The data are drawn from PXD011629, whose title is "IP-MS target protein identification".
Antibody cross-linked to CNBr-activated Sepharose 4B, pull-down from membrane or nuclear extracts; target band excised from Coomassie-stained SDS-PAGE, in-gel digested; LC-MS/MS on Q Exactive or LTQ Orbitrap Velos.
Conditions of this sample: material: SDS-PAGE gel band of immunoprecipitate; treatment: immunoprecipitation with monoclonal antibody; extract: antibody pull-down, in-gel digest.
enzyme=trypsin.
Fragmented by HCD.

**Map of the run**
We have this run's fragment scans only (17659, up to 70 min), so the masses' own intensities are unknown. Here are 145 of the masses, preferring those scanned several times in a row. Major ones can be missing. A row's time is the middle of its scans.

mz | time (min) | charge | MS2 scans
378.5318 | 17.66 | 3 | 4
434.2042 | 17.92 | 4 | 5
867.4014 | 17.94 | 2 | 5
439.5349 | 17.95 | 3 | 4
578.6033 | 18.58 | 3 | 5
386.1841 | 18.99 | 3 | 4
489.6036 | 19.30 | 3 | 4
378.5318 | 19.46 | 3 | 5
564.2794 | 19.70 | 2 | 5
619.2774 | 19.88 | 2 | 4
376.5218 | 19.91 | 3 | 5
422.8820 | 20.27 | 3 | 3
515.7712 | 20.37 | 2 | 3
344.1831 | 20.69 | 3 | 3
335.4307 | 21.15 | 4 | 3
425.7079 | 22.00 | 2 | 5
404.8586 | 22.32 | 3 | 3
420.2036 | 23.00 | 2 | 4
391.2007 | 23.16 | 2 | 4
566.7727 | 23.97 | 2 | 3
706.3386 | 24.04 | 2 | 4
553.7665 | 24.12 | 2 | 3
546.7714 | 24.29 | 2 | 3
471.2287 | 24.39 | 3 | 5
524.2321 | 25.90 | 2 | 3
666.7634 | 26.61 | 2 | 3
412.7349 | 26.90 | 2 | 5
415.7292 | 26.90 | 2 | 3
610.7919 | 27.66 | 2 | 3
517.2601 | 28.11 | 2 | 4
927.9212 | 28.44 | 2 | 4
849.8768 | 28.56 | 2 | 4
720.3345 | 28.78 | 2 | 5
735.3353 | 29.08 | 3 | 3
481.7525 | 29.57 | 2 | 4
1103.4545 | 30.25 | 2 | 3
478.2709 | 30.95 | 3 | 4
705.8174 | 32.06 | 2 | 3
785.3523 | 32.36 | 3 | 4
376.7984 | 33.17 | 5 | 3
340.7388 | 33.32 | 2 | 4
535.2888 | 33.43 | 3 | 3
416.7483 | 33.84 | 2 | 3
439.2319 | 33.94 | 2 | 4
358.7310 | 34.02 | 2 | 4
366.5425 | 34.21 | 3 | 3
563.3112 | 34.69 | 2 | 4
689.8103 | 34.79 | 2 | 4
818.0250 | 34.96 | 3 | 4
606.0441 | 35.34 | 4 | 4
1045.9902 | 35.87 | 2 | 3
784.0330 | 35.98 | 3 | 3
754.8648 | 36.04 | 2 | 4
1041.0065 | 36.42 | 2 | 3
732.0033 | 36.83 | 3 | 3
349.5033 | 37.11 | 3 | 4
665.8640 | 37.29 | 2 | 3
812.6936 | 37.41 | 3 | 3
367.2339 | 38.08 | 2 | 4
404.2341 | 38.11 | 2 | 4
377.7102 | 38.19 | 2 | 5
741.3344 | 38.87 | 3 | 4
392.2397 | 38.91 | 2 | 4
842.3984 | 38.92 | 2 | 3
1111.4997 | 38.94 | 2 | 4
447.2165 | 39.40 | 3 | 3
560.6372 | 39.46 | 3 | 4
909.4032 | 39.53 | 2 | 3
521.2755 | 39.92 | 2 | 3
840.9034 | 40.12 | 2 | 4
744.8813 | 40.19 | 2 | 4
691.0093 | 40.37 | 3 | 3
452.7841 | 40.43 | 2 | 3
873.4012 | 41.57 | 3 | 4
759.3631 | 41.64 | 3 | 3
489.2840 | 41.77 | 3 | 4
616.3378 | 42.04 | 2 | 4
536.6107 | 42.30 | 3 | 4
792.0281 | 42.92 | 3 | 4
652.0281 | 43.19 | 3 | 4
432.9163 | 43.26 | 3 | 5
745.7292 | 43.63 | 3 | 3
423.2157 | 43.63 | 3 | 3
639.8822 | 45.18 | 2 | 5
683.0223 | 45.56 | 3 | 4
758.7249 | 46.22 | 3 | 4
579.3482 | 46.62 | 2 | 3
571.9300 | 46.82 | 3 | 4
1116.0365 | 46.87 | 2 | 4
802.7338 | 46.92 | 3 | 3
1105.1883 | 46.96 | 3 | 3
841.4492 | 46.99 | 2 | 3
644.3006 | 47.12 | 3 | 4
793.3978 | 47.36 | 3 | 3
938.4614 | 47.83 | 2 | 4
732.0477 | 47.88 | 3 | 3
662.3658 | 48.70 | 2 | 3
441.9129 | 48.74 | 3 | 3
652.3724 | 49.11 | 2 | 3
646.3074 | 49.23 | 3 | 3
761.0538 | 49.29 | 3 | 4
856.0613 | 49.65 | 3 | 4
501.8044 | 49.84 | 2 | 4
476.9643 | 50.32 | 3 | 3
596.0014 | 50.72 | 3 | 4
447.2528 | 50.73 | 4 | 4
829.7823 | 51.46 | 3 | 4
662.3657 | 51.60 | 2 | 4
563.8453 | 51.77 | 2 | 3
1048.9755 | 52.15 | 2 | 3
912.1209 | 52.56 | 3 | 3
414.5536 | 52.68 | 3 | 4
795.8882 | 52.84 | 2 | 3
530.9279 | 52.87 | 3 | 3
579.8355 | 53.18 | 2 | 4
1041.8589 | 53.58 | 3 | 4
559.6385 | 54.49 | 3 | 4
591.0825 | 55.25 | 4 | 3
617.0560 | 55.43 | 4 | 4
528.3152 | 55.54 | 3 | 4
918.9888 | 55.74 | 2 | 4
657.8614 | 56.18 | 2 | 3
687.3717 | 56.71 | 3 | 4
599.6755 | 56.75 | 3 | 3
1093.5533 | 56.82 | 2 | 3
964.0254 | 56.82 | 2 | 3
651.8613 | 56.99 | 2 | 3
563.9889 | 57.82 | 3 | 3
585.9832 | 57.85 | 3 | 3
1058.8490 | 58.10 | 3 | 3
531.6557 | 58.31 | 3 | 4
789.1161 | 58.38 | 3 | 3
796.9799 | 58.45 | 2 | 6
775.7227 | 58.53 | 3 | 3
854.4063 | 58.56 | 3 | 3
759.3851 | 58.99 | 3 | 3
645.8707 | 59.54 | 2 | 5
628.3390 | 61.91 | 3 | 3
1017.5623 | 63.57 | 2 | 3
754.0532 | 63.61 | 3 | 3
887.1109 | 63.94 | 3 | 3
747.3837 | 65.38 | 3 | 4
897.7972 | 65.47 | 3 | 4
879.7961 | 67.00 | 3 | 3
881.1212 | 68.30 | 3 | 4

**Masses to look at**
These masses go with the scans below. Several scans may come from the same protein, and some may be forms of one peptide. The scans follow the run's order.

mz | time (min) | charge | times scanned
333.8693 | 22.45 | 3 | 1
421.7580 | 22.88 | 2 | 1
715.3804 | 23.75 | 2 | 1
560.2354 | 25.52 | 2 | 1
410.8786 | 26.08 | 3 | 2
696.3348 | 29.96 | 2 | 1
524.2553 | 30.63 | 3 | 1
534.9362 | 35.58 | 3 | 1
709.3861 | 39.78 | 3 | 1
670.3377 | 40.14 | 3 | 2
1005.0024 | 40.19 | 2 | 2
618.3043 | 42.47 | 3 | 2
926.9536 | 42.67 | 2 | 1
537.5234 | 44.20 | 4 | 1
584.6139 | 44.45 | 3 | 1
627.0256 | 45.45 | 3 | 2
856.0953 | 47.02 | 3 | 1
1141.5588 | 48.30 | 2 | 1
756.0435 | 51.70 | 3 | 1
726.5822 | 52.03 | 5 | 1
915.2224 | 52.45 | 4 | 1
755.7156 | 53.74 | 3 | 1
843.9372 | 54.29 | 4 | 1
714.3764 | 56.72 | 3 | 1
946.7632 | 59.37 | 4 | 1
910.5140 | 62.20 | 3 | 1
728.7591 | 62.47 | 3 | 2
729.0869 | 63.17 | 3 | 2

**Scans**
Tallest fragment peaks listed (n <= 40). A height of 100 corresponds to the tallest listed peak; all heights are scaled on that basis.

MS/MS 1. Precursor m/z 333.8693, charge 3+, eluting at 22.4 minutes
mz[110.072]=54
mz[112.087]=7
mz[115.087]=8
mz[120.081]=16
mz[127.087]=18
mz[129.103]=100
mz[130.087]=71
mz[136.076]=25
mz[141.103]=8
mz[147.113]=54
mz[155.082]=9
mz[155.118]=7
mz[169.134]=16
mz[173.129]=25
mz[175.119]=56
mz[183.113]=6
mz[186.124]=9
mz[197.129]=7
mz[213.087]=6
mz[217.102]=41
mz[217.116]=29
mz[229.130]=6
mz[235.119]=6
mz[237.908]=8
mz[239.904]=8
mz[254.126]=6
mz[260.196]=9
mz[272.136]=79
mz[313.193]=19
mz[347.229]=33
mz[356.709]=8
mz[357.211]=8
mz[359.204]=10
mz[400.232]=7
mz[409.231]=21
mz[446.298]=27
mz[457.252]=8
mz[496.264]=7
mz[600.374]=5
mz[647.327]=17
Labelled peaks: 147.113 -> y1, 260.196 -> y2, 347.229 -> y3, 446.298 -> y4, 600.374 -> y6, 272.136 -> b2, 400.232 -> b3, 457.252 -> b4, 229.130 -> b4++, 129.103 -> y1-H2O, 130.087 -> y1-NH3, 254.126 -> b2-H2O, 112.087 -> R-NH3 immonium
Assignment: RN(deam)KGPVSIK
Assignment confidence: 0.98

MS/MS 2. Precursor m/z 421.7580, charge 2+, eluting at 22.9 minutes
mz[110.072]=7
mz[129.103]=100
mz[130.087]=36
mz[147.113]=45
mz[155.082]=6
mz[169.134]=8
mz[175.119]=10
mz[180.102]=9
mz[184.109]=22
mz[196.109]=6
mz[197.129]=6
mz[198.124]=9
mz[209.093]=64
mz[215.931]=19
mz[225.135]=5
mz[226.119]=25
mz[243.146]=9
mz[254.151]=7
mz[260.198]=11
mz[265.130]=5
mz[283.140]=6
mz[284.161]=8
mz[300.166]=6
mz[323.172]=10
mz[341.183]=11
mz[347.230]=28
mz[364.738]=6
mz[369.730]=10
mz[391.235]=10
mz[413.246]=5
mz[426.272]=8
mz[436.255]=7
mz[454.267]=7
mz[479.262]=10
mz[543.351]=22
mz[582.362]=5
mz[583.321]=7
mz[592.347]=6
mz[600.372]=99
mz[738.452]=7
Compared with scan 1, this peptide measures about 157.08 Da lighter. The peaks in common include that scan's y1, y2, y3 and y6. Moved by the same mass: scan 1's b3 to 243.146 (b2 here), b4 to 300.166 (b3 here).
Labelled peaks: 147.113 -> y1, 260.198 -> y2, 347.230 -> y3, 543.351 -> y5, 600.372 -> y6, 364.738 -> y7++, 243.146 -> b2, 300.166 -> b3, 583.321 -> b6, 129.103 -> y1-H2O, 130.087 -> y1-NH3, 582.362 -> y6-H2O, 225.135 -> b2-H2O, 226.119 -> b2-NH3, 283.140 -> b3-NH3, 479.262 -> b5-NH3, 413.246 -> precursor-NH3++, 155.082 -> int. GP, 169.134 -> int. PV-CO, 197.129 -> int. PV, 254.151 -> int. GPV, 284.161 -> int. PVS, 341.183 -> int. GPVS
Assignment: NKGPVSIK
Assignment confidence: 0.99

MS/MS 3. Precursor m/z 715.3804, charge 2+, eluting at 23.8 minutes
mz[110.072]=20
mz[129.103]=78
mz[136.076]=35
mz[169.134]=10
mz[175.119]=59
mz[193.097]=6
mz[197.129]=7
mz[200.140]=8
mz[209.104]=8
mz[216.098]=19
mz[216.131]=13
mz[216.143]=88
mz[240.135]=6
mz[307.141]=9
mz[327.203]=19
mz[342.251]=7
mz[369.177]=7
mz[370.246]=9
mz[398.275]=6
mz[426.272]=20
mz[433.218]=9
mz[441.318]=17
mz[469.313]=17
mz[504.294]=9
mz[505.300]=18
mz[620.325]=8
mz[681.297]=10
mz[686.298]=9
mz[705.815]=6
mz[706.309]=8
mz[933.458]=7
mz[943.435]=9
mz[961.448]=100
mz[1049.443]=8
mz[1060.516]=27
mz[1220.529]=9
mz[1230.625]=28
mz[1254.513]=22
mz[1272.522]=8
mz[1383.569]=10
Labelled peaks: 505.300 -> y4, 620.325 -> y5, 961.448 -> y8, 1060.516 -> y9, 1230.625 -> y11, 200.140 -> b2, 370.246 -> b4, 469.313 -> b5, 129.103 -> y1-H2O, 943.435 -> y8-H2O, 240.135 -> b3-NH3, 342.251 -> a4, 441.318 -> a5, 398.275 -> int. KGLV, 686.298 -> int. PEDDTK
Assignment: AKGLVPEDDTKEK
Assignment confidence: 0.90

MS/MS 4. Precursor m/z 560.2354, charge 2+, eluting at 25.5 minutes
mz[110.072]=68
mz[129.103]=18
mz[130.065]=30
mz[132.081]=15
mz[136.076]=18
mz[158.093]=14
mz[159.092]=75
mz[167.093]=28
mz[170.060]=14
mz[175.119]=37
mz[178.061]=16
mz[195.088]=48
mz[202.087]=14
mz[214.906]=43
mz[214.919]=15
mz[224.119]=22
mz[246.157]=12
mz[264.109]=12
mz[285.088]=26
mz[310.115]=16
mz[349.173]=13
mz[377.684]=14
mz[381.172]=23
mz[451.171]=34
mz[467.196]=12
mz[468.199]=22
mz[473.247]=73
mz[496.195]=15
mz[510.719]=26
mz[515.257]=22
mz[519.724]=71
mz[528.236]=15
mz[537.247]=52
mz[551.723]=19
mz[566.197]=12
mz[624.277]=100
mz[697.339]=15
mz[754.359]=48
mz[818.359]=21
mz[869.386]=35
Labelled peaks: 175.119 -> y1, 246.157 -> y2, 537.247 -> y5, 624.277 -> y6, 381.172 -> y7++, 818.359 -> y8, 467.196 -> y9++, 496.195 -> b4, 158.093 -> y1-NH3, 473.247 -> y5-CH4SO, 697.339 -> y7-CH4SO, 349.173 -> y7-CH4SO++, 754.359 -> y8-CH4SO, 869.386 -> y9-CH4SO, 468.199 -> a4, 528.236 -> precursor-CH4SO++, 551.723 -> precursor-NH3++, 310.115 -> int. DGH, 110.072 -> H immonium, 159.092 -> W immonium
Assignment: WDGHSGSM(ox)AR
Assignment confidence: 0.99

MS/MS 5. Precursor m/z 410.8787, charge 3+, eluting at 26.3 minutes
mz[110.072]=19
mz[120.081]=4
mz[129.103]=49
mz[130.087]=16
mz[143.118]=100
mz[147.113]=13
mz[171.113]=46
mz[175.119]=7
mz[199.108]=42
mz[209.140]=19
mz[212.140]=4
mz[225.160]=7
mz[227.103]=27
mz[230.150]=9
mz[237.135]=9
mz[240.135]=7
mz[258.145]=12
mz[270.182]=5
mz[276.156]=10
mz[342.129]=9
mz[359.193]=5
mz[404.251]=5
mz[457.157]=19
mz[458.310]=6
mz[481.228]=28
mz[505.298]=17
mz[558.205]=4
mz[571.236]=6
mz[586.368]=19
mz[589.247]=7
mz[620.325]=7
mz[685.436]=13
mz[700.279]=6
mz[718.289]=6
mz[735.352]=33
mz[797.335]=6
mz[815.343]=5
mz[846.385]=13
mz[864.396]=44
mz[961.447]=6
Relative to scan 3, the neutral mass is about 199.13 Da lighter. Shared peaks include that scan's y4, y5 and y8. Moved by the same mass: scan 3's b4 to 171.113 (b2 here), b5 to 270.182 (b3 here).
Labelled peaks: 147.113 -> y1, 276.156 -> y2, 404.251 -> y3, 505.298 -> y4, 620.325 -> y5, 735.352 -> y6, 864.396 -> y7, 961.447 -> y8, 481.228 -> y8++, 171.113 -> b2, 270.182 -> b3, 129.103 -> y1-H2O, 130.087 -> y1-NH3, 258.145 -> y2-H2O, 846.385 -> y7-H2O, 143.118 -> a2, 199.108 -> int. PE-CO, 212.140 -> int. TK-H2O, 227.103 -> int. PE, 230.150 -> int. TK, 342.129 -> int. PED, 359.193 -> int. TKE, 457.157 -> int. PEDD, 558.205 -> int. PEDDT
Assignment: GLVPEDDTKEK
Assignment confidence: 0.99

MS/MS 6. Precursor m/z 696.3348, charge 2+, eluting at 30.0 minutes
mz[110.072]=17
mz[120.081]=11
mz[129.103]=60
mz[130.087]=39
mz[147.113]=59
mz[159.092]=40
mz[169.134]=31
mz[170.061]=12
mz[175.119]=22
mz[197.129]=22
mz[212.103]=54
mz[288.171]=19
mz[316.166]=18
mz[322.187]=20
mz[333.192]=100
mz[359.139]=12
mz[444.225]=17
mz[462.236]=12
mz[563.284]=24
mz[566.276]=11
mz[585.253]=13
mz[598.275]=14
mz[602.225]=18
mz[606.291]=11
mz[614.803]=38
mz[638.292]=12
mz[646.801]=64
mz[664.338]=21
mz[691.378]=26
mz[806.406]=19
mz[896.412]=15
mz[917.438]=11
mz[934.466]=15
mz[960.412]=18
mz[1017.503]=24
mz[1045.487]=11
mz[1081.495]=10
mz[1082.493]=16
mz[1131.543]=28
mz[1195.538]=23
Labelled peaks: 147.113 -> y1, 333.192 -> y2, 462.236 -> y3, 563.284 -> y4, 691.378 -> y5, 806.406 -> y6, 934.466 -> y7, 1081.495 -> y8, 1195.538 -> y9, 598.275 -> y9++, 646.801 -> y10++, 197.129 -> b2, 129.103 -> y1-H2O, 130.087 -> y1-NH3, 316.166 -> y2-NH3, 444.225 -> y3-H2O, 917.438 -> y7-NH3, 1017.503 -> y8-CH4SO, 1131.543 -> y9-CH4SO, 566.276 -> y9-CH4SO++, 614.803 -> y10-CH4SO++, 638.292 -> y10-NH3++, 169.134 -> a2, 664.338 -> precursor-CH4SO++, 212.103 -> int. PN, 359.139 -> int. PNM(ox), 602.225 -> int. PNM(ox)QD, 159.092 -> W immonium
Assignment: VPNM(ox)QDKTEWK
Assignment confidence: 0.99

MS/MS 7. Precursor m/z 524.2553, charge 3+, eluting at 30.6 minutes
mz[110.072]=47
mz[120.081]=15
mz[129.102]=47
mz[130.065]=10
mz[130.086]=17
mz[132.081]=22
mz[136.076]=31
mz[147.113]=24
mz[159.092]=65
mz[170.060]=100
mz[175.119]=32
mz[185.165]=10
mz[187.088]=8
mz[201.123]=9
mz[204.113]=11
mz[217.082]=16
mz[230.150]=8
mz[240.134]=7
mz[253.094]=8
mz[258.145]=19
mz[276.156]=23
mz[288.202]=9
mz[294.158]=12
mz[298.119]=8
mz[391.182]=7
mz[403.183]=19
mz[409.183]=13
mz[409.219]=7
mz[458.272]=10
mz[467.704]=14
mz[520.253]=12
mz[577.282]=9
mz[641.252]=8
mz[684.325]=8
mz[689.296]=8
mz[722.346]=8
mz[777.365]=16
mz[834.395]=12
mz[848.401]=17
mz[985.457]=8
Labelled peaks: 147.113 -> y1, 276.156 -> y2, 391.182 -> y3, 577.282 -> y5, 777.365 -> y7, 848.401 -> y8, 985.457 -> y9, 129.102 -> y1-H2O, 130.086 -> y1-NH3, 258.145 -> y2-H2O, 187.088 -> y3-H2O++, 689.296 -> y6-NH3, 684.325 -> y13-NH3++, 298.119 -> b2-NH3, 409.183 -> int. HAAE, 409.219 -> int. ATVH, 110.072 -> H immonium, 159.092 -> W immonium
Assignment: WQATVHAAESVDEK
Assignment confidence: 0.99

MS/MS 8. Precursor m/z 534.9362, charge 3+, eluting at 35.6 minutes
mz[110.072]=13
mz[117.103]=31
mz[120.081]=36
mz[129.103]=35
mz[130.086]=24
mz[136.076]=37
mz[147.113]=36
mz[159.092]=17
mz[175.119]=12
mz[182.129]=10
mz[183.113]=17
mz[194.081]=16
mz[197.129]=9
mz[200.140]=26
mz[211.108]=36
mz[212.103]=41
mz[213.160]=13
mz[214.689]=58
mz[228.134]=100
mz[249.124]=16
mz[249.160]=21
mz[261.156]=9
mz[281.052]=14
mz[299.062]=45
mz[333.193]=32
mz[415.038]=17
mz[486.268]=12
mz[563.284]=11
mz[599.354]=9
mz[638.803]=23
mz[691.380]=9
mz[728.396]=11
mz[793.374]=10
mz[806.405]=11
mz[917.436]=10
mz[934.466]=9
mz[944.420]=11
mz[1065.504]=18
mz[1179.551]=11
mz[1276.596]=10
Compared with scan 6, the neutral mass is about 211.13 Da heavier. Shared peaks include that scan's y1, y2, y4, y5, y6 and y7.
Labelled peaks: 147.113 -> y1, 333.193 -> y2, 563.284 -> y4, 691.380 -> y5, 806.405 -> y6, 934.466 -> y7, 1065.504 -> y8, 1179.551 -> y9, 1276.596 -> y10, 638.803 -> y10++, 228.134 -> b2, 129.103 -> y1-H2O, 130.086 -> y1-NH3, 917.436 -> y7-NH3, 211.108 -> b2-NH3, 200.140 -> a2, 197.129 -> int. VP, 212.103 -> int. PN, 159.092 -> W immonium
Assignment: VQVPNMQDKTEWK
Assignment confidence: 0.99

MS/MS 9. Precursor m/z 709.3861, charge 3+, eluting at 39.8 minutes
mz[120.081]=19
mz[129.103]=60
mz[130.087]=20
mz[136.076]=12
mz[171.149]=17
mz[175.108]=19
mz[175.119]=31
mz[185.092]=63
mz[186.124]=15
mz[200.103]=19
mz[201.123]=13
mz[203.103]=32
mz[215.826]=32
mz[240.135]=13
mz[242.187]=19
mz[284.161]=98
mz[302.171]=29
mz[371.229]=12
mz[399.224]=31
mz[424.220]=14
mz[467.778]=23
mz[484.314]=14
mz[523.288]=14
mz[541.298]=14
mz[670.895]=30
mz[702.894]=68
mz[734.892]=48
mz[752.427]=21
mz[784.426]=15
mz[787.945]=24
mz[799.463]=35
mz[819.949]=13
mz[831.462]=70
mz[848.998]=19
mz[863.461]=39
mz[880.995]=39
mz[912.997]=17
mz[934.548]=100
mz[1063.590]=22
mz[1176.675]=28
Labelled peaks: 175.119 -> y1, 734.892 -> y13++, 784.426 -> y14++, 819.949 -> y15++, 863.461 -> y16++, 912.997 -> y17++, 203.103 -> b2, 302.171 -> b3, 702.894 -> y13-CH4SO++, 752.427 -> y14-CH4SO++, 787.945 -> y15-CH4SO++, 831.462 -> y16-CH4SO++, 880.995 -> y17-CH4SO++, 185.092 -> b2-H2O, 284.161 -> b3-H2O, 541.298 -> b6-H2O, 175.108 -> a2
Assignment: TTVVSAVPVM(ox)PRPPM(ox)ASVVR
Assignment confidence: 0.90

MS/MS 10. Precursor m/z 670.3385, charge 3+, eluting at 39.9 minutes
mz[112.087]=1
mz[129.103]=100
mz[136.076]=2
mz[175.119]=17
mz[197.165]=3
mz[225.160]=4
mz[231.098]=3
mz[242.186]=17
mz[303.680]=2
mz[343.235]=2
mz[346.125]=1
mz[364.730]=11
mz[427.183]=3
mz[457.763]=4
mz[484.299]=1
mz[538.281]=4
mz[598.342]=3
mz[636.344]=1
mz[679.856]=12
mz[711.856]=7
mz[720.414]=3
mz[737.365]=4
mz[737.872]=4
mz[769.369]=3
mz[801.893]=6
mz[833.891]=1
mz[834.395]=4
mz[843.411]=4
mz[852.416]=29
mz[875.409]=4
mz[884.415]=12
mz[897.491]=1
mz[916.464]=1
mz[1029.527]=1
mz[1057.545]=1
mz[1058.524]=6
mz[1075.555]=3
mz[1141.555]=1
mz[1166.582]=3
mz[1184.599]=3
Labelled peaks: 175.119 -> y1, 720.414 -> y5, 1075.555 -> y8, 538.281 -> y8++, 711.856 -> y11++, 769.369 -> y12++, 833.891 -> y13++, 884.415 -> y14++, 242.186 -> b2, 343.235 -> b3, 1057.545 -> y8-H2O, 1058.524 -> y8-NH3, 679.856 -> y11-CH4SO++, 737.365 -> y12-CH4SO++, 801.893 -> y13-CH4SO++, 852.416 -> y14-CH4SO++, 875.409 -> y14-H2O++, 225.160 -> b2-NH3, 346.125 -> int. TED, 112.087 -> R-NH3 immonium, 737.872 -> y12-CH4SO++ M+1
Assignment: LKTEDSLM(ox)PEEEFLRR
Assignment confidence: 0.90

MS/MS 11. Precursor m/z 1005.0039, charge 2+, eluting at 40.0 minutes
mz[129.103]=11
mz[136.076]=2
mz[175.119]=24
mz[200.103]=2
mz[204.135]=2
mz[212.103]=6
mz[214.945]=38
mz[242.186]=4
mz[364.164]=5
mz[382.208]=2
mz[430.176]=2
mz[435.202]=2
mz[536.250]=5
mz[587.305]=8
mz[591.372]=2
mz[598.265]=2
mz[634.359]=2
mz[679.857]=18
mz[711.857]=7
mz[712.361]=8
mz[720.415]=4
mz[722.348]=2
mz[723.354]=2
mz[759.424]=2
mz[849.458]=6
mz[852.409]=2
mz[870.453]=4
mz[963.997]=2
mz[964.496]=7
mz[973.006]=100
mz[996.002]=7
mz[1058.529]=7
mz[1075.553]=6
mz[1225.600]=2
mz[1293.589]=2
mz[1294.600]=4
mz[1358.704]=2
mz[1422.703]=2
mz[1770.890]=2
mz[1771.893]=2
Same neutral mass as scan 10, at another charge and at about the same time. Shared peaks include scan 10's b2, y1, y5, y8 and y11++.
Labelled peaks: 175.119 -> y1, 591.372 -> y4, 720.415 -> y5, 849.458 -> y6, 1075.553 -> y8, 1422.703 -> y11, 711.857 -> y11++, 242.186 -> b2, 587.305 -> b5, 1058.529 -> y8-NH3, 1358.704 -> y11-CH4SO, 679.857 -> y11-CH4SO++, 870.453 -> b8-CH4SO, 1225.600 -> b11-CH4SO, 1770.890 -> b15-CH4SO, 973.006 -> precursor-CH4SO++, 996.002 -> precursor-H2O++, 712.361 -> y11++ M+1, 1771.893 -> b15-CH4SO M+1
Assignment: LKTEDSLM(ox)PEEEFLRR
Assignment confidence: 0.90

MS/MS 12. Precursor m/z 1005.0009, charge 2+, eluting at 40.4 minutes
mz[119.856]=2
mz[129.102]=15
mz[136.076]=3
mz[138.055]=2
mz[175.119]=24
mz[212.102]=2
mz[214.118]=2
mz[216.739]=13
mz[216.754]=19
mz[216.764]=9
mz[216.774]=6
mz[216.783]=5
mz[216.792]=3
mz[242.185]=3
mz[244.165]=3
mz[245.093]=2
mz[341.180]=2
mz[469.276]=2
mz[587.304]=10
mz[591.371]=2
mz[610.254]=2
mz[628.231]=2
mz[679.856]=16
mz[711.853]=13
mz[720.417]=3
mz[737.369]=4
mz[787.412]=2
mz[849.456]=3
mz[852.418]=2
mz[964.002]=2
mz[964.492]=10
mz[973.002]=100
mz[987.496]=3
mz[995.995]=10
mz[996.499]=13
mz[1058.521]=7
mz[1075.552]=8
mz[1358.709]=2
The same precursor as scan 11 and at about the same time. Shared peaks include scan 11's b2, b5, y1, y4, y5, y6, y8 and y11++.
Labelled peaks: 175.119 -> y1, 591.371 -> y4, 720.417 -> y5, 849.456 -> y6, 1075.552 -> y8, 711.853 -> y11++, 242.185 -> b2, 587.304 -> b5, 787.412 -> b7, 1058.521 -> y8-NH3, 1358.709 -> y11-CH4SO, 679.856 -> y11-CH4SO++, 973.002 -> precursor-CH4SO++, 995.995 -> precursor-H2O++, 996.499 -> precursor-NH3++
Assignment: LKTEDSLM(ox)PEEEFLRR
Assignment confidence: 0.99

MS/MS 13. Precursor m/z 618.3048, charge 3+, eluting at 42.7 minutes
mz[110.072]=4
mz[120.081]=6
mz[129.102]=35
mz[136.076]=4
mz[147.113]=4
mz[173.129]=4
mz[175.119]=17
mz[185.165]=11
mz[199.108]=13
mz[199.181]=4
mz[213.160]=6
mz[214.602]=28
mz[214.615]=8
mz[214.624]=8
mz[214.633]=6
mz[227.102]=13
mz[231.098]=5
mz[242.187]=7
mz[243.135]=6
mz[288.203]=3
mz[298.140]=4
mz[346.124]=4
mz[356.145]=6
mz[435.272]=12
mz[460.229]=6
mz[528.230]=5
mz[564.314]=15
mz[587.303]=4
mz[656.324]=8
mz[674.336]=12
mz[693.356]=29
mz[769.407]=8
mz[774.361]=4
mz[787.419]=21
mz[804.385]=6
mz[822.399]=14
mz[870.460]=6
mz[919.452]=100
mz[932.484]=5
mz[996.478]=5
Against scan 12, the neutral mass is about 156.09 Da lighter. The peaks in common include scan 12's b2, b5, b7 and y1. Moved by the same mass: that scan's y4 to 435.272 (y3 here), y5 to 564.314 (y4 here), y6 to 693.356 (y5 here), y8 to 919.452 (y7 here).
Labelled peaks: 175.119 -> y1, 288.203 -> y2, 435.272 -> y3, 564.314 -> y4, 693.356 -> y5, 822.399 -> y6, 919.452 -> y7, 460.229 -> y7++, 242.187 -> b2, 587.303 -> b5, 674.336 -> b6, 787.419 -> b7, 804.385 -> y6-H2O, 656.324 -> b6-H2O, 769.407 -> b7-H2O, 870.460 -> b8-CH4SO, 199.108 -> int. PE-CO, 227.102 -> int. PE, 231.098 -> int. TE, 346.124 -> int. TED, 356.145 -> int. PEE, 120.081 -> F immonium
Assignment: LKTEDSLM(ox)PEEEFLR
Assignment confidence: 0.99

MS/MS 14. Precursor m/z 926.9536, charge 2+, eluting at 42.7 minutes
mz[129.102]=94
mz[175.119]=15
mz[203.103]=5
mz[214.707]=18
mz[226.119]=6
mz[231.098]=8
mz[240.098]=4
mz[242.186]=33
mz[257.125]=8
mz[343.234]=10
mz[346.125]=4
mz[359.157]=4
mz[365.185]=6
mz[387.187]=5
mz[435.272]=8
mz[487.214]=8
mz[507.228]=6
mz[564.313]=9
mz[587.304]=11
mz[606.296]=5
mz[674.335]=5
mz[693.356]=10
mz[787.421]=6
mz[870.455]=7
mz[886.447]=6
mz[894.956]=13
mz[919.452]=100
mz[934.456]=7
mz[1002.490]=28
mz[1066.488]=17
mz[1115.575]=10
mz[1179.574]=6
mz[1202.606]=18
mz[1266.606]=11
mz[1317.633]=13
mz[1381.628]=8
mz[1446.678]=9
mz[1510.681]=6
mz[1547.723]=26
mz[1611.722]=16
Same neutral mass as scan 13, at another charge and at about the same time. The peaks in common include that scan's b5, b6, b7, y1, y3, y4, y5 and y7.
Labelled peaks: 175.119 -> y1, 435.272 -> y3, 564.313 -> y4, 693.356 -> y5, 919.452 -> y7, 1066.488 -> y8, 1179.574 -> y9, 1266.606 -> y10, 1381.628 -> y11, 1510.681 -> y12, 1611.722 -> y13, 242.186 -> b2, 343.234 -> b3, 587.304 -> b5, 674.335 -> b6, 787.421 -> b7, 934.456 -> b8, 1002.490 -> y8-CH4SO, 1115.575 -> y9-CH4SO, 1202.606 -> y10-CH4SO, 1317.633 -> y11-CH4SO, 1446.678 -> y12-CH4SO, 1547.723 -> y13-CH4SO, 870.455 -> b8-CH4SO, 894.956 -> precursor-CH4SO++, 203.103 -> int. TE-CO, 231.098 -> int. TE, 346.125 -> int. TED
Assignment: LKTEDSLM(ox)PEEEFLR
Assignment confidence: 0.99

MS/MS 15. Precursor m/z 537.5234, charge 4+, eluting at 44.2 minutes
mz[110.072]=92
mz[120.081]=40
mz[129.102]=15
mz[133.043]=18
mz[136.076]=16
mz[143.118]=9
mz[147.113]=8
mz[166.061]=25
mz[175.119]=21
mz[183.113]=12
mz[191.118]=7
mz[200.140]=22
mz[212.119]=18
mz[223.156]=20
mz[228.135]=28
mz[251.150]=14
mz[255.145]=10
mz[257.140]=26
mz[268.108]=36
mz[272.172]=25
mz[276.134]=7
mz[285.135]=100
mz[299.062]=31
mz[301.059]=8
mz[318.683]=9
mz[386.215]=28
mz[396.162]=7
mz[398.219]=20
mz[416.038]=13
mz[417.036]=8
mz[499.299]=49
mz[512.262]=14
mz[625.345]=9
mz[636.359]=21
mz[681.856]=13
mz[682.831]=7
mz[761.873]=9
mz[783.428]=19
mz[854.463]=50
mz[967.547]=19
Labelled peaks: 175.119 -> y1, 272.172 -> y2, 386.215 -> y3, 499.299 -> y4, 636.359 -> y5, 318.683 -> y5++, 783.428 -> y6, 854.463 -> y7, 967.547 -> y8, 681.856 -> y12++, 761.873 -> y13++, 285.135 -> b2, 398.219 -> b3, 512.262 -> b4, 625.345 -> b5, 682.831 -> b12++, 255.145 -> y2-NH3, 257.140 -> a2, 200.140 -> int. IN-CO, 223.156 -> int. HI-CO, 228.135 -> int. IN, 251.150 -> int. HI, 396.162 -> int. SGNH, 110.072 -> H immonium, 120.081 -> F immonium, 133.043 -> C(cam) immonium
Assignment: FHINLC(cam)SGNHIAFHLNPR
Assignment confidence: 0.99

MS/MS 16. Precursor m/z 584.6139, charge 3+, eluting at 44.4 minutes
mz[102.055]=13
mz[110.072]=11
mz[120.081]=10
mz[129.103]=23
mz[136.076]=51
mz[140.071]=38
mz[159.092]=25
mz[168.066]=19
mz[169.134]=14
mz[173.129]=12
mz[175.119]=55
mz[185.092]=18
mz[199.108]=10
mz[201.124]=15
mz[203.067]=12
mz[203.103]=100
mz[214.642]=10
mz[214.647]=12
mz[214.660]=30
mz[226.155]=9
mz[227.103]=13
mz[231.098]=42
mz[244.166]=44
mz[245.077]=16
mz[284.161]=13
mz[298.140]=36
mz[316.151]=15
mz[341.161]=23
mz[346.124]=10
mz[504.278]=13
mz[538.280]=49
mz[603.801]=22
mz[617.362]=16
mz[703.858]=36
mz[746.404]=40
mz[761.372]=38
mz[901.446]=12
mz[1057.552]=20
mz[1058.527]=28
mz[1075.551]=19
Against scan 10, the neutral mass is about 257.17 Da lighter. The peaks in common include scan 10's y1, y8 and y8++.
Labelled peaks: 175.119 -> y1, 1075.551 -> y8, 538.280 -> y8++, 603.801 -> y9++, 703.858 -> y11++, 761.372 -> y12++, 231.098 -> b2, 346.124 -> b3, 1057.552 -> y8-H2O, 1058.527 -> y8-NH3, 203.103 -> a2, 173.129 -> int. SL-CO, 199.108 -> int. PE-CO, 201.124 -> int. SL, 203.067 -> int. DS, 227.103 -> int. PE, 245.077 -> int. ED, 298.140 -> int. DSL-H2O, 316.151 -> int. DSL, 102.055 -> E immonium, 120.081 -> F immonium
Assignment: TEDSLMPEEEFLRR
Assignment confidence: 0.90

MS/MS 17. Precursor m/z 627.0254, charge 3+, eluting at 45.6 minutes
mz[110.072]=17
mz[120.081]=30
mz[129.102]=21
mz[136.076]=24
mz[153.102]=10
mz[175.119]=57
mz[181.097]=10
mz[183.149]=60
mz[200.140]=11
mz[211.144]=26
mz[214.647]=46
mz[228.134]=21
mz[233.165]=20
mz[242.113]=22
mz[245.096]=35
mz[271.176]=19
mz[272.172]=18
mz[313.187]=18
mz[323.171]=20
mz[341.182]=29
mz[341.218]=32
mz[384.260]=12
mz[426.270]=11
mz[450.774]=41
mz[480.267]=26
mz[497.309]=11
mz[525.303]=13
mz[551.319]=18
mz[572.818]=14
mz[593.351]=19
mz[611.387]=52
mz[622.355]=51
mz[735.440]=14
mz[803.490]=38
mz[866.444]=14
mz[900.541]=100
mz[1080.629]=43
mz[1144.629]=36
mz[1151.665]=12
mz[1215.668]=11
Labelled peaks: 175.119 -> y1, 272.172 -> y2, 480.267 -> y4, 593.351 -> y5, 803.490 -> y7, 900.541 -> y8, 450.774 -> y8++, 1144.629 -> y10, 572.818 -> y10++, 1215.668 -> y11, 211.144 -> b2, 551.319 -> b6, 735.440 -> b8, 1080.629 -> y10-CH4SO, 1151.665 -> y11-CH4SO, 183.149 -> a2, 242.113 -> int. PGS, 245.096 -> int. PM(ox), 341.182 -> int. PGSV, 525.303 -> int. PGSVIA, 110.072 -> H immonium
Assignment: LPPGSVIAPM(ox)PPIIHAPR
Assignment confidence: 0.99

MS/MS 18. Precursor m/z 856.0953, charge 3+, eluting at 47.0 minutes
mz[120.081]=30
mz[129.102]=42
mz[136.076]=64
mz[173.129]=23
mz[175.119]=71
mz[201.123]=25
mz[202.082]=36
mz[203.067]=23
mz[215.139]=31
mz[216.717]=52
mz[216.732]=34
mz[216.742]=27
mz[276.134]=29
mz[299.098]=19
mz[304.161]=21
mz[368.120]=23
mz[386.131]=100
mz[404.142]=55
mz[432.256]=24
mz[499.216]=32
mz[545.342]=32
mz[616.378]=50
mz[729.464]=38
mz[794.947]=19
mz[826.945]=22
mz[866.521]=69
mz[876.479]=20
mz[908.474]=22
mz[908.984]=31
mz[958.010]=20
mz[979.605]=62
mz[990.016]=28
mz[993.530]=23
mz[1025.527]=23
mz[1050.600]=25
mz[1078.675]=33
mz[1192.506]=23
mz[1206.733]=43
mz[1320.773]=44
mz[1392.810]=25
Labelled peaks: 175.119 -> y1, 304.161 -> y2, 432.256 -> y3, 545.342 -> y4, 616.378 -> y5, 729.464 -> y6, 866.521 -> y7, 979.605 -> y8, 1078.675 -> y9, 1206.733 -> y11, 1320.773 -> y12, 826.945 -> y15++, 908.474 -> y16++, 990.016 -> y17++, 1025.527 -> y18++, 203.067 -> b2, 404.142 -> b4, 794.947 -> y15-CH4SO++, 876.479 -> y16-CH4SO++, 958.010 -> y17-CH4SO++, 993.530 -> y18-CH4SO++, 299.098 -> b3-H2O, 386.131 -> b4-H2O, 499.216 -> b5-H2O, 173.129 -> int. SL-CO, 201.123 -> int. SL, 202.082 -> int. SN, 136.076 -> Y immonium
Assignment: DSNSLAYYNM(ox)ANGAVIHLALKER
Assignment confidence: 0.99

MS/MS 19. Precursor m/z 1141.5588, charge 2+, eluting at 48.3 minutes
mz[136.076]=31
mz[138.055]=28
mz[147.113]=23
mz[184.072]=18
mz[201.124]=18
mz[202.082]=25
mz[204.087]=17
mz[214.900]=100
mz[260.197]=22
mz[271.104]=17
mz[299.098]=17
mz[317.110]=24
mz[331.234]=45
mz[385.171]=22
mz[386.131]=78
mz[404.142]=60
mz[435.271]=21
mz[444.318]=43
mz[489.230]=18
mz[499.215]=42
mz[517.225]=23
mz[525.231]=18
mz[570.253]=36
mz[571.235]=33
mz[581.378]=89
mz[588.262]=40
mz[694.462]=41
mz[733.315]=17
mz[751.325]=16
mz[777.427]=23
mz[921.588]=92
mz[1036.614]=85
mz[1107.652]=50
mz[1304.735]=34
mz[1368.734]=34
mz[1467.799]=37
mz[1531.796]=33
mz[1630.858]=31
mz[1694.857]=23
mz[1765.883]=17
Labelled peaks: 147.113 -> y1, 260.197 -> y2, 331.234 -> y3, 444.318 -> y4, 581.378 -> y5, 694.462 -> y6, 921.588 -> y9, 1036.614 -> y10, 1107.652 -> y11, 1368.734 -> y13, 1531.796 -> y14, 1694.857 -> y15, 1765.883 -> y16, 317.110 -> b3, 404.142 -> b4, 517.225 -> b5, 588.262 -> b6, 751.325 -> b7, 1304.735 -> y13-CH4SO, 1467.799 -> y14-CH4SO, 1630.858 -> y15-CH4SO, 299.098 -> b3-H2O, 386.131 -> b4-H2O, 499.215 -> b5-H2O, 570.253 -> b6-H2O, 571.235 -> b6-NH3, 733.315 -> b7-H2O, 489.230 -> a5, 184.072 -> int. SN-H2O, 201.124 -> int. SL, 202.082 -> int. SN, 435.271 -> int. IHLA, 136.076 -> Y immonium
Assignment: DSNSLAYYNM(ox)AN(deam)GAVIHLALK
Assignment confidence: 0.99

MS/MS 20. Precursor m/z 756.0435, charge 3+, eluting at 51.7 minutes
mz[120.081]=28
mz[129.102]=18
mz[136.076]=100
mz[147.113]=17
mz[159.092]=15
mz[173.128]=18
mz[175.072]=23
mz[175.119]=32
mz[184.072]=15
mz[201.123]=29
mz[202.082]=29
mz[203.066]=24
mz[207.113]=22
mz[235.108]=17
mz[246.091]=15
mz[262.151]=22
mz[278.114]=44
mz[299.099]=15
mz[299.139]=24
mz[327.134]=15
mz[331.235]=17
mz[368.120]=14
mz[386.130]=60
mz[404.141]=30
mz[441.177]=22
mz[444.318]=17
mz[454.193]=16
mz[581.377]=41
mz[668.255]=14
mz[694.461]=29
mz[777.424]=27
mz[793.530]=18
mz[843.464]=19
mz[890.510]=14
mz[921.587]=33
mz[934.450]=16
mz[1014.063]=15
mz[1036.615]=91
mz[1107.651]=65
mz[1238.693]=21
Relative to scan 19, this peptide measures about 15.99 Da lighter. Recurring here: scan 19's y1, y3, y4, y5, y6, y9, y10 and y11.
Labelled peaks: 147.113 -> y1, 331.235 -> y3, 444.318 -> y4, 581.377 -> y5, 694.461 -> y6, 793.530 -> y7, 921.587 -> y9, 1036.615 -> y10, 1107.651 -> y11, 1238.693 -> y12, 203.066 -> b2, 404.141 -> b4, 129.102 -> y1-H2O, 299.099 -> b3-H2O, 386.130 -> b4-H2O, 175.072 -> a2, 173.128 -> int. SL-CO, 184.072 -> int. SN-H2O, 201.123 -> int. SL, 202.082 -> int. SN, 207.113 -> int. AY-CO, 235.108 -> int. AY, 246.091 -> int. NM, 278.114 -> int. YN, 299.139 -> int. YY-CO, 327.134 -> int. YY, 441.177 -> int. YYN, 136.076 -> Y immonium
Assignment: DSNSLAYYNMAN(deam)GAVIHLALK
Assignment confidence: 0.99

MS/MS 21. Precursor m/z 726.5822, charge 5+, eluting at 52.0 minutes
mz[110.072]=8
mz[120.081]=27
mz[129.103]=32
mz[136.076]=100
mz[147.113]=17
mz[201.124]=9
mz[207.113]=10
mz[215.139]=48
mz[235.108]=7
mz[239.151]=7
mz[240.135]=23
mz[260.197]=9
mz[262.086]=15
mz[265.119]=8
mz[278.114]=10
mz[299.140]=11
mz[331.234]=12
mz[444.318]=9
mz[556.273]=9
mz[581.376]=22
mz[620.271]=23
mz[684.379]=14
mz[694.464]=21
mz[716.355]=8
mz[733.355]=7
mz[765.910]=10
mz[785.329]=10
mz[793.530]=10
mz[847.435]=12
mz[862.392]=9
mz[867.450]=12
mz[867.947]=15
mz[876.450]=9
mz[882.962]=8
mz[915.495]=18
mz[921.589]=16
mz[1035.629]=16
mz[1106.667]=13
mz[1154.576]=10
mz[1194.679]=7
Against scan 19, the neutral mass is about 1346.77 Da heavier. The peaks in common include that scan's y1, y2, y3, y4, y5, y6 and y9.
Labelled peaks: 147.113 -> y1, 260.197 -> y2, 331.234 -> y3, 444.318 -> y4, 581.376 -> y5, 694.464 -> y6, 793.530 -> y7, 921.589 -> y9, 1035.629 -> y10, 1106.667 -> y11, 684.379 -> y13++, 765.910 -> y14++, 882.962 -> y16++, 847.435 -> b7, 876.450 -> b15++, 129.103 -> y1-H2O, 239.151 -> b2-H2O, 240.135 -> b2-NH3, 867.450 -> b15-H2O++, 867.947 -> b15-NH3++, 201.124 -> int. SL, 207.113 -> int. AY-CO, 235.108 -> int. AY, 262.086 -> int. NM(ox), 278.114 -> int. YN, 110.072 -> H immonium, 120.081 -> F immonium, 136.076 -> Y immonium
Assignment: QKLQYEGIFIKDSNSLAYYNM(ox)ANGAVIHLALK
Assignment confidence: 0.90

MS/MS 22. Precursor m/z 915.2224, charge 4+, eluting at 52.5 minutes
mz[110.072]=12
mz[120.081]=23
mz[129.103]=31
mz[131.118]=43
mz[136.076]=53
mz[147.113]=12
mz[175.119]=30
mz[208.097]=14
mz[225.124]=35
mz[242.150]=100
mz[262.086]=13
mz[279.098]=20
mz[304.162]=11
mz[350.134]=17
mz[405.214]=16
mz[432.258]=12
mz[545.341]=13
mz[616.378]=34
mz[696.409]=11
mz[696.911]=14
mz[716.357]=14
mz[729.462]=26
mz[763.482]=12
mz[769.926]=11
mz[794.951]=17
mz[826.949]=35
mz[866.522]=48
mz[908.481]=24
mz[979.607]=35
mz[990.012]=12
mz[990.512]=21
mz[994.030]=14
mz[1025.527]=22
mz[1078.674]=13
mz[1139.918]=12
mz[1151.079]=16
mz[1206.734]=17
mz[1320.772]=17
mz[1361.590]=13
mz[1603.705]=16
Relative to scan 18, the neutral mass is about 1091.60 Da heavier. Shared peaks include scan 18's y8, y9, y11, y12, y15++, y16++, y17++ and y18++.
Labelled peaks: 175.119 -> y1, 304.162 -> y2, 432.258 -> y3, 545.341 -> y4, 616.378 -> y5, 729.462 -> y6, 866.522 -> y7, 979.607 -> y8, 1078.674 -> y9, 1206.734 -> y11, 1320.772 -> y12, 696.409 -> y13++, 769.926 -> y14++, 826.949 -> y15++, 908.481 -> y16++, 990.012 -> y17++, 1025.527 -> y18++, 242.150 -> b2, 405.214 -> b3, 794.951 -> y15-CH4SO++, 225.124 -> b2-NH3, 262.086 -> int. NM(ox), 350.134 -> int. YEG, 110.072 -> H immonium, 120.081 -> F immonium, 136.076 -> Y immonium, 696.911 -> y13++ M+1, 990.512 -> y17++ M+1
Assignment: LQYEGIFIKDSNSLAYYNM(ox)ANGAVIHLALKER
Assignment confidence: 0.99

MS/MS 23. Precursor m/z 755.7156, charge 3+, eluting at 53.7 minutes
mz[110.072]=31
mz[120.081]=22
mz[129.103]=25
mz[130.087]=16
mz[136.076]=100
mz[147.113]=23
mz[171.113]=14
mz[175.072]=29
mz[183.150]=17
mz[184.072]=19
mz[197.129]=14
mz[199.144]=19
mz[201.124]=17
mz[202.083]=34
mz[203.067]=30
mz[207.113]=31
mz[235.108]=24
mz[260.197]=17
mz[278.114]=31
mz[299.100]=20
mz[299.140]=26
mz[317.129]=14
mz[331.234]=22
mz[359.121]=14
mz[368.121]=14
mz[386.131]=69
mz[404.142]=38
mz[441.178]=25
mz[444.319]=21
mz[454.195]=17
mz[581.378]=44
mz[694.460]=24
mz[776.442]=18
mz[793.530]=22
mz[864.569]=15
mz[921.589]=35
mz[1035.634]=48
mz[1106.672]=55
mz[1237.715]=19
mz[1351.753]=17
Relative to scan 20, this peptide measures about 0.98 Da lighter. Recurring here: that scan's b4, y1, y3, y4, y5, y6, y7 and y9. Moved by the same mass: scan 20's y10 to 1035.634, y11 to 1106.672, y12 to 1237.715.
Labelled peaks: 147.113 -> y1, 260.197 -> y2, 331.234 -> y3, 444.319 -> y4, 581.378 -> y5, 694.460 -> y6, 793.530 -> y7, 864.569 -> y8, 921.589 -> y9, 1035.634 -> y10, 1106.672 -> y11, 1237.715 -> y12, 1351.753 -> y13, 203.067 -> b2, 404.142 -> b4, 129.103 -> y1-H2O, 130.087 -> y1-NH3, 299.100 -> b3-H2O, 386.131 -> b4-H2O, 175.072 -> a2, 171.113 -> int. AV, 184.072 -> int. SN-H2O, 201.124 -> int. SL, 202.083 -> int. SN, 207.113 -> int. AY-CO, 235.108 -> int. AY, 278.114 -> int. YN, 317.129 -> int. NMA, 441.178 -> int. YYN, 110.072 -> H immonium, 136.076 -> Y immonium
Assignment: DSNSLAYYNMANGAVIHLALK
Assignment confidence: 0.99

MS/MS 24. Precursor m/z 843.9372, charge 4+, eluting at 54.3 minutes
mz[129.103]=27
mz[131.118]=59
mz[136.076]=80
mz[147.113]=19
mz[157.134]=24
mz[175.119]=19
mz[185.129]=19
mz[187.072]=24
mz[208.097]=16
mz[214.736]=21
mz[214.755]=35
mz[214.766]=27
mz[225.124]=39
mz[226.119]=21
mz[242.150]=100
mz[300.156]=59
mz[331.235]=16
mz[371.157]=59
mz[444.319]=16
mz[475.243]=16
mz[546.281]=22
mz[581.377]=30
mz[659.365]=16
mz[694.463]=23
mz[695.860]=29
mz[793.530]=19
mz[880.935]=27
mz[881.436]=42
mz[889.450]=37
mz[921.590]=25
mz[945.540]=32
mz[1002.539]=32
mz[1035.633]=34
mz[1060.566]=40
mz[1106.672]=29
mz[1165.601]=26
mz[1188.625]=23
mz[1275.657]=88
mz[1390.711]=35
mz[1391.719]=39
Compared with scan 21, the neutral mass is about 256.15 Da lighter. Recurring here: scan 21's y3, y4, y5, y6, y7, y9, y10 and y11.
Labelled peaks: 147.113 -> y1, 331.235 -> y3, 444.319 -> y4, 581.377 -> y5, 694.463 -> y6, 793.530 -> y7, 921.590 -> y9, 1035.633 -> y10, 1106.672 -> y11, 242.150 -> b2, 129.103 -> y1-H2O, 225.124 -> b2-NH3, 1390.711 -> b12-H2O, 695.860 -> b12-H2O++, 300.156 -> int. EGI, 136.076 -> Y immonium, 1391.719 -> b12-H2O M+1
Assignment: LQYEGIFIKDSNSLAYYNM(ox)ANGAVIHLALK
Assignment confidence: 0.90
Probably co-isolated: LAQDDLHIM(ox)DSLELPTGDPQYLTELAHYR/4 at m/z 843.41, with 175.119 -> y1, 185.129 -> b2, 475.243 -> y3, 546.281 -> y4, 659.365 -> y5, 889.450 -> y7, 1002.539 -> y8, 1165.601 -> y9

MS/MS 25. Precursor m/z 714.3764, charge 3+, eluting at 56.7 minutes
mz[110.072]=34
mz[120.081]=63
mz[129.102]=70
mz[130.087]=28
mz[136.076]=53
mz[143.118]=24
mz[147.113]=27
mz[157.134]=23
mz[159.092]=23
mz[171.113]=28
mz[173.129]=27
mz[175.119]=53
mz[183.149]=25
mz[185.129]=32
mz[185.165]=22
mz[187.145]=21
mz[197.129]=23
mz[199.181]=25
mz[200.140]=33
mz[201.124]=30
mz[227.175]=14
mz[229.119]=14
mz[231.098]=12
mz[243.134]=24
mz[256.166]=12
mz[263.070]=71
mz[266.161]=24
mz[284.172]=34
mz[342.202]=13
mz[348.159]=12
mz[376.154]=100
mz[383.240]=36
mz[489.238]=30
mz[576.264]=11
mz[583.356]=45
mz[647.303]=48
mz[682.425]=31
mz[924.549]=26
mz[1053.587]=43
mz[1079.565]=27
Labelled peaks: 147.113 -> y1, 284.172 -> y2, 383.240 -> y3, 583.356 -> y5, 682.425 -> y6, 924.549 -> y8, 1053.587 -> y9, 263.070 -> b2, 376.154 -> b3, 489.238 -> b4, 129.102 -> y1-H2O, 130.087 -> y1-NH3, 266.161 -> y2-H2O, 348.159 -> a3, 173.129 -> int. TV-CO, 199.181 -> int. IL-CO, 201.124 -> int. TV, 227.175 -> int. IL, 229.119 -> int. DI, 243.134 -> int. EL, 342.202 -> int. DIL, 110.072 -> H immonium
Assignment: M(ox)DILLN(deam)GNTVEELVTVVHK
Assignment confidence: 0.75
Competing matches: M(ox)DILLNGN(deam)TVEELVTVVHK (0.15)

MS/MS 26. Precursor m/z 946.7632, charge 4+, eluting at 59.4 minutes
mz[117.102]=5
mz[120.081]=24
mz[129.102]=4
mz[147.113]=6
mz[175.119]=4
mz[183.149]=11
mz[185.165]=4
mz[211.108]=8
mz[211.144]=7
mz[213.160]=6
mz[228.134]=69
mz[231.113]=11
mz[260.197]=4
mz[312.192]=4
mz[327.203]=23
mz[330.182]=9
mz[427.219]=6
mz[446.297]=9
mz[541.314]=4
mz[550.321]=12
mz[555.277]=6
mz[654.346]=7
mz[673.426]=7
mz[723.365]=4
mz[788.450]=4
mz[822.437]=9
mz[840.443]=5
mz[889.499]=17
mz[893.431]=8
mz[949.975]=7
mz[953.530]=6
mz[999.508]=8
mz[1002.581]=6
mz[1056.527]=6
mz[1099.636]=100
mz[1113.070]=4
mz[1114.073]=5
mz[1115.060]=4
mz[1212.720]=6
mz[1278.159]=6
Labelled peaks: 147.113 -> y1, 260.197 -> y2, 446.297 -> y4, 673.426 -> y6, 788.450 -> y7, 889.499 -> y8, 1002.581 -> y9, 1099.636 -> y10, 550.321 -> y10++, 1212.720 -> y11, 228.134 -> b2, 327.203 -> b3, 1113.070 -> b19++, 129.102 -> y1-H2O, 541.314 -> y10-H2O++, 211.108 -> b2-NH3, 1278.159 -> b22-NH3++, 183.149 -> int. LP-CO, 185.165 -> int. VL-CO, 211.144 -> int. LP, 213.160 -> int. VL, 312.192 -> int. TLP, 427.219 -> int. PLTD, 555.277 -> int. PLTDQ, 654.346 -> int. PLTDQV, 120.081 -> F immonium
Assignment: VQVPNM(ox)QDKTEWKLNGQVLVFTLPLTDQVSVIK
Assignment confidence: 0.90

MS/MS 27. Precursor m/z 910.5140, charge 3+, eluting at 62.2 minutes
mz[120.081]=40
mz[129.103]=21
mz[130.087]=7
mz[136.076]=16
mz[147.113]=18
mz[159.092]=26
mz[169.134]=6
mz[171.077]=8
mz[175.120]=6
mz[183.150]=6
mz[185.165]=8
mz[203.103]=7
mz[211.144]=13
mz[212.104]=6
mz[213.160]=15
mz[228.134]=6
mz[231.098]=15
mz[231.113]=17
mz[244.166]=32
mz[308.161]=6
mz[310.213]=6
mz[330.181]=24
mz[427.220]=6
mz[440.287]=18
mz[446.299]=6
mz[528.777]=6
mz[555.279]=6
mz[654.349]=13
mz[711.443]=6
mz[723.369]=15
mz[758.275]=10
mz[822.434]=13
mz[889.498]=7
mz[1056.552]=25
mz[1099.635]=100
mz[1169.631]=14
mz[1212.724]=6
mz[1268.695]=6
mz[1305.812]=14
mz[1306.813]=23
Labelled peaks: 147.113 -> y1, 446.299 -> y4, 889.498 -> y8, 1099.635 -> y10, 1212.724 -> y11, 231.098 -> b2, 1056.552 -> b9, 528.777 -> b9++, 1169.631 -> b10, 1268.695 -> b11, 129.103 -> y1-H2O, 130.087 -> y1-NH3, 203.103 -> a2, 183.150 -> int. LP-CO, 185.165 -> int. VL-CO, 211.144 -> int. LP, 213.160 -> int. VL, 228.134 -> int. LN, 427.220 -> int. PLTD, 440.287 -> int. QVLV, 555.279 -> int. PLTDQ, 654.349 -> int. PLTDQV, 120.081 -> F immonium, 159.092 -> W immonium
Assignment: TEWKLNGQVLVFTLPLTDQVSVIK picked at isotope +1
Assignment confidence: 0.90

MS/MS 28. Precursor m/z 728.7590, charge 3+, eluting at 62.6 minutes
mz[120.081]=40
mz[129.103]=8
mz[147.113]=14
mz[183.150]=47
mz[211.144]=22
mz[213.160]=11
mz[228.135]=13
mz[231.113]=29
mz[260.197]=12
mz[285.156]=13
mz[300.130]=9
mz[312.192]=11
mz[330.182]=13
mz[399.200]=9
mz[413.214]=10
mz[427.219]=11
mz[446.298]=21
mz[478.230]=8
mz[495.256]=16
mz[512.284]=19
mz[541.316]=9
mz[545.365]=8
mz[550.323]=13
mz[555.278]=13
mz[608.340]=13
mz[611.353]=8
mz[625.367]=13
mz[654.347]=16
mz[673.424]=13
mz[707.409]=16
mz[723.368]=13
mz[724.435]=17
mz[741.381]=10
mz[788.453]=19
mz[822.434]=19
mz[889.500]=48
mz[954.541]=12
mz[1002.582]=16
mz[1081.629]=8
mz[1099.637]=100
Compared with scan 26, the neutral mass is about 1599.77 Da lighter. Recurring here: that scan's y2, y4, y6, y7, y8, y9, y10 and y10++.
Labelled peaks: 147.113 -> y1, 260.197 -> y2, 446.298 -> y4, 545.365 -> y5, 673.424 -> y6, 788.453 -> y7, 889.500 -> y8, 1002.582 -> y9, 1099.637 -> y10, 550.323 -> y10++, 228.135 -> b2, 285.156 -> b3, 413.214 -> b4, 512.284 -> b5, 625.367 -> b6, 724.435 -> b7, 129.103 -> y1-H2O, 1081.629 -> y10-H2O, 541.316 -> y10-H2O++, 495.256 -> b5-NH3, 608.340 -> b6-NH3, 707.409 -> b7-NH3, 954.541 -> b9-H2O, 183.150 -> int. LP-CO, 211.144 -> int. LP, 213.160 -> int. VL, 300.130 -> int. NGQ, 312.192 -> int. TLP, 399.200 -> int. NGQV, 427.219 -> int. PLTD, 555.278 -> int. PLTDQ, 654.347 -> int. PLTDQV, 120.081 -> F immonium
Assignment: LNGQVLVFTLPLTDQVSVIK
Assignment confidence: 0.99

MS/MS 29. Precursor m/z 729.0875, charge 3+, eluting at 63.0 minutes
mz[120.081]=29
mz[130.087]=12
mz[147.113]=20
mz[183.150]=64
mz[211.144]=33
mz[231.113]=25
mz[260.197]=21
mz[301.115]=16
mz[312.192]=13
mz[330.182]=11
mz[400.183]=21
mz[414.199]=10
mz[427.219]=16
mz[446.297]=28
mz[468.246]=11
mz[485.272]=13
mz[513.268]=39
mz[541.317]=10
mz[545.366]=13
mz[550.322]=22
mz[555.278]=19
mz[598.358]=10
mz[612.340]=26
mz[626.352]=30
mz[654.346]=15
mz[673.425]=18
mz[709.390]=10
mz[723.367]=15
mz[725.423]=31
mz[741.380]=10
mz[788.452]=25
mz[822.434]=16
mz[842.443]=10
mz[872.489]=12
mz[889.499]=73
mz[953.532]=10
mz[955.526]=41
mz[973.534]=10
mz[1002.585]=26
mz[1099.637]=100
Against scan 28, the neutral mass is about 0.99 Da heavier. Recurring here: scan 28's y4, y5, y6, y7, y8, y9, y10 and y10++. Shifted by that mass: scan 28's b4 to 414.199, b5 to 513.268, b6 to 626.352, b7 to 725.423.
Labelled peaks: 147.113 -> y1, 260.197 -> y2, 446.297 -> y4, 545.366 -> y5, 673.425 -> y6, 788.452 -> y7, 889.499 -> y8, 1002.585 -> y9, 1099.637 -> y10, 550.322 -> y10++, 414.199 -> b4, 513.268 -> b5, 626.352 -> b6, 725.423 -> b7, 872.489 -> b8, 973.534 -> b9, 130.087 -> y1-NH3, 541.317 -> y10-H2O++, 955.526 -> b9-H2O, 485.272 -> a5, 598.358 -> a6, 183.150 -> int. LP-CO, 211.144 -> int. LP, 301.115 -> int. N(deam)GQ, 312.192 -> int. TLP, 400.183 -> int. N(deam)GQV, 427.219 -> int. PLTD, 555.278 -> int. PLTDQ, 654.346 -> int. PLTDQV, 120.081 -> F immonium
Assignment: LN(deam)GQVLVFTLPLTDQVSVIK
Assignment confidence: 0.98

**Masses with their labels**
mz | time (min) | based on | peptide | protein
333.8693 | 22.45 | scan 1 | RN(deam)KGPVSIK | SF3A1
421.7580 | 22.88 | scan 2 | NKGPVSIK | SF3A1
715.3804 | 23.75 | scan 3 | AKGLVPEDDTKEK | SF3A1
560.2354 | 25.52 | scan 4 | WDGHSGSM(ox)AR | SF3A1
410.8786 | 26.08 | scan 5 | GLVPEDDTKEK | SF3A1
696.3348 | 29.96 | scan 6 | VPNM(ox)QDKTEWK | SF3A1
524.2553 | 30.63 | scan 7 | WQATVHAAESVDEK | MRPS30
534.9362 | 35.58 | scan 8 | VQVPNMQDKTEWK | SF3A1
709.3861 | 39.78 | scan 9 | TTVVSAVPVM(ox)PRPPM(ox)ASVVR | SF3A1
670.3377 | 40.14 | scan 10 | LKTEDSLM(ox)PEEEFLRR | SF3A1
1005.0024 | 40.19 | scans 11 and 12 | LKTEDSLM(ox)PEEEFLRR | SF3A1
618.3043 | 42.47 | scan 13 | LKTEDSLM(ox)PEEEFLR | SF3A1
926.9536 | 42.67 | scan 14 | LKTEDSLM(ox)PEEEFLR | SF3A1
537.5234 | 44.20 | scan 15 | FHINLC(cam)SGNHIAFHLNPR | LGALS9
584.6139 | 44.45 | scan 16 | TEDSLMPEEEFLRR | SF3A1
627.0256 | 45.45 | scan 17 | LPPGSVIAPM(ox)PPIIHAPR | SF3A1
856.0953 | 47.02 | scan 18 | DSNSLAYYNM(ox)ANGAVIHLALKER | SF3A1
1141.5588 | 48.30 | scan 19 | DSNSLAYYNM(ox)AN(deam)GAVIHLALK | SF3A1
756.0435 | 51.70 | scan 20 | DSNSLAYYNMAN(deam)GAVIHLALK | SF3A1
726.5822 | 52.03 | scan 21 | QKLQYEGIFIKDSNSLAYYNM(ox)ANGAVIHLALK | SF3A1
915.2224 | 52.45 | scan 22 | LQYEGIFIKDSNSLAYYNM(ox)ANGAVIHLALKER | SF3A1
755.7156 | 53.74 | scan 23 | DSNSLAYYNMANGAVIHLALK | SF3A1
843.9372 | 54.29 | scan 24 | LQYEGIFIKDSNSLAYYNM(ox)ANGAVIHLALK | SF3A1
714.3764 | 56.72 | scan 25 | M(ox)DILLN(deam)GNTVEELVTVVHK (uncertain) | GUF1
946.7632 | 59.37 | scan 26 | VQVPNM(ox)QDKTEWKLNGQVLVFTLPLTDQVSVIK | SF3A1
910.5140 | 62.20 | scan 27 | TEWKLNGQVLVFTLPLTDQVSVIK picked at isotope +1 | SF3A1
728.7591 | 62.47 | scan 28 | LNGQVLVFTLPLTDQVSVIK | SF3A1
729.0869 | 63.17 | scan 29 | LN(deam)GQVLVFTLPLTDQVSVIK | SF3A1

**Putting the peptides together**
- Scans 1, 2, 3, 4, 5, 6, 8, 9, 10, 11, 12, 13, 14, 16, 17, 18, 19, 20, 21, 22, 23, 24, 26, 27, 28 and 29: 20 peptides of Splicing factor 3A subunit 1 (SF3A1, Q15459, Homo sapiens). These scans cover residues 502-511, 532-544, 588-625, 685-741 and 755-788 of its 793 residues.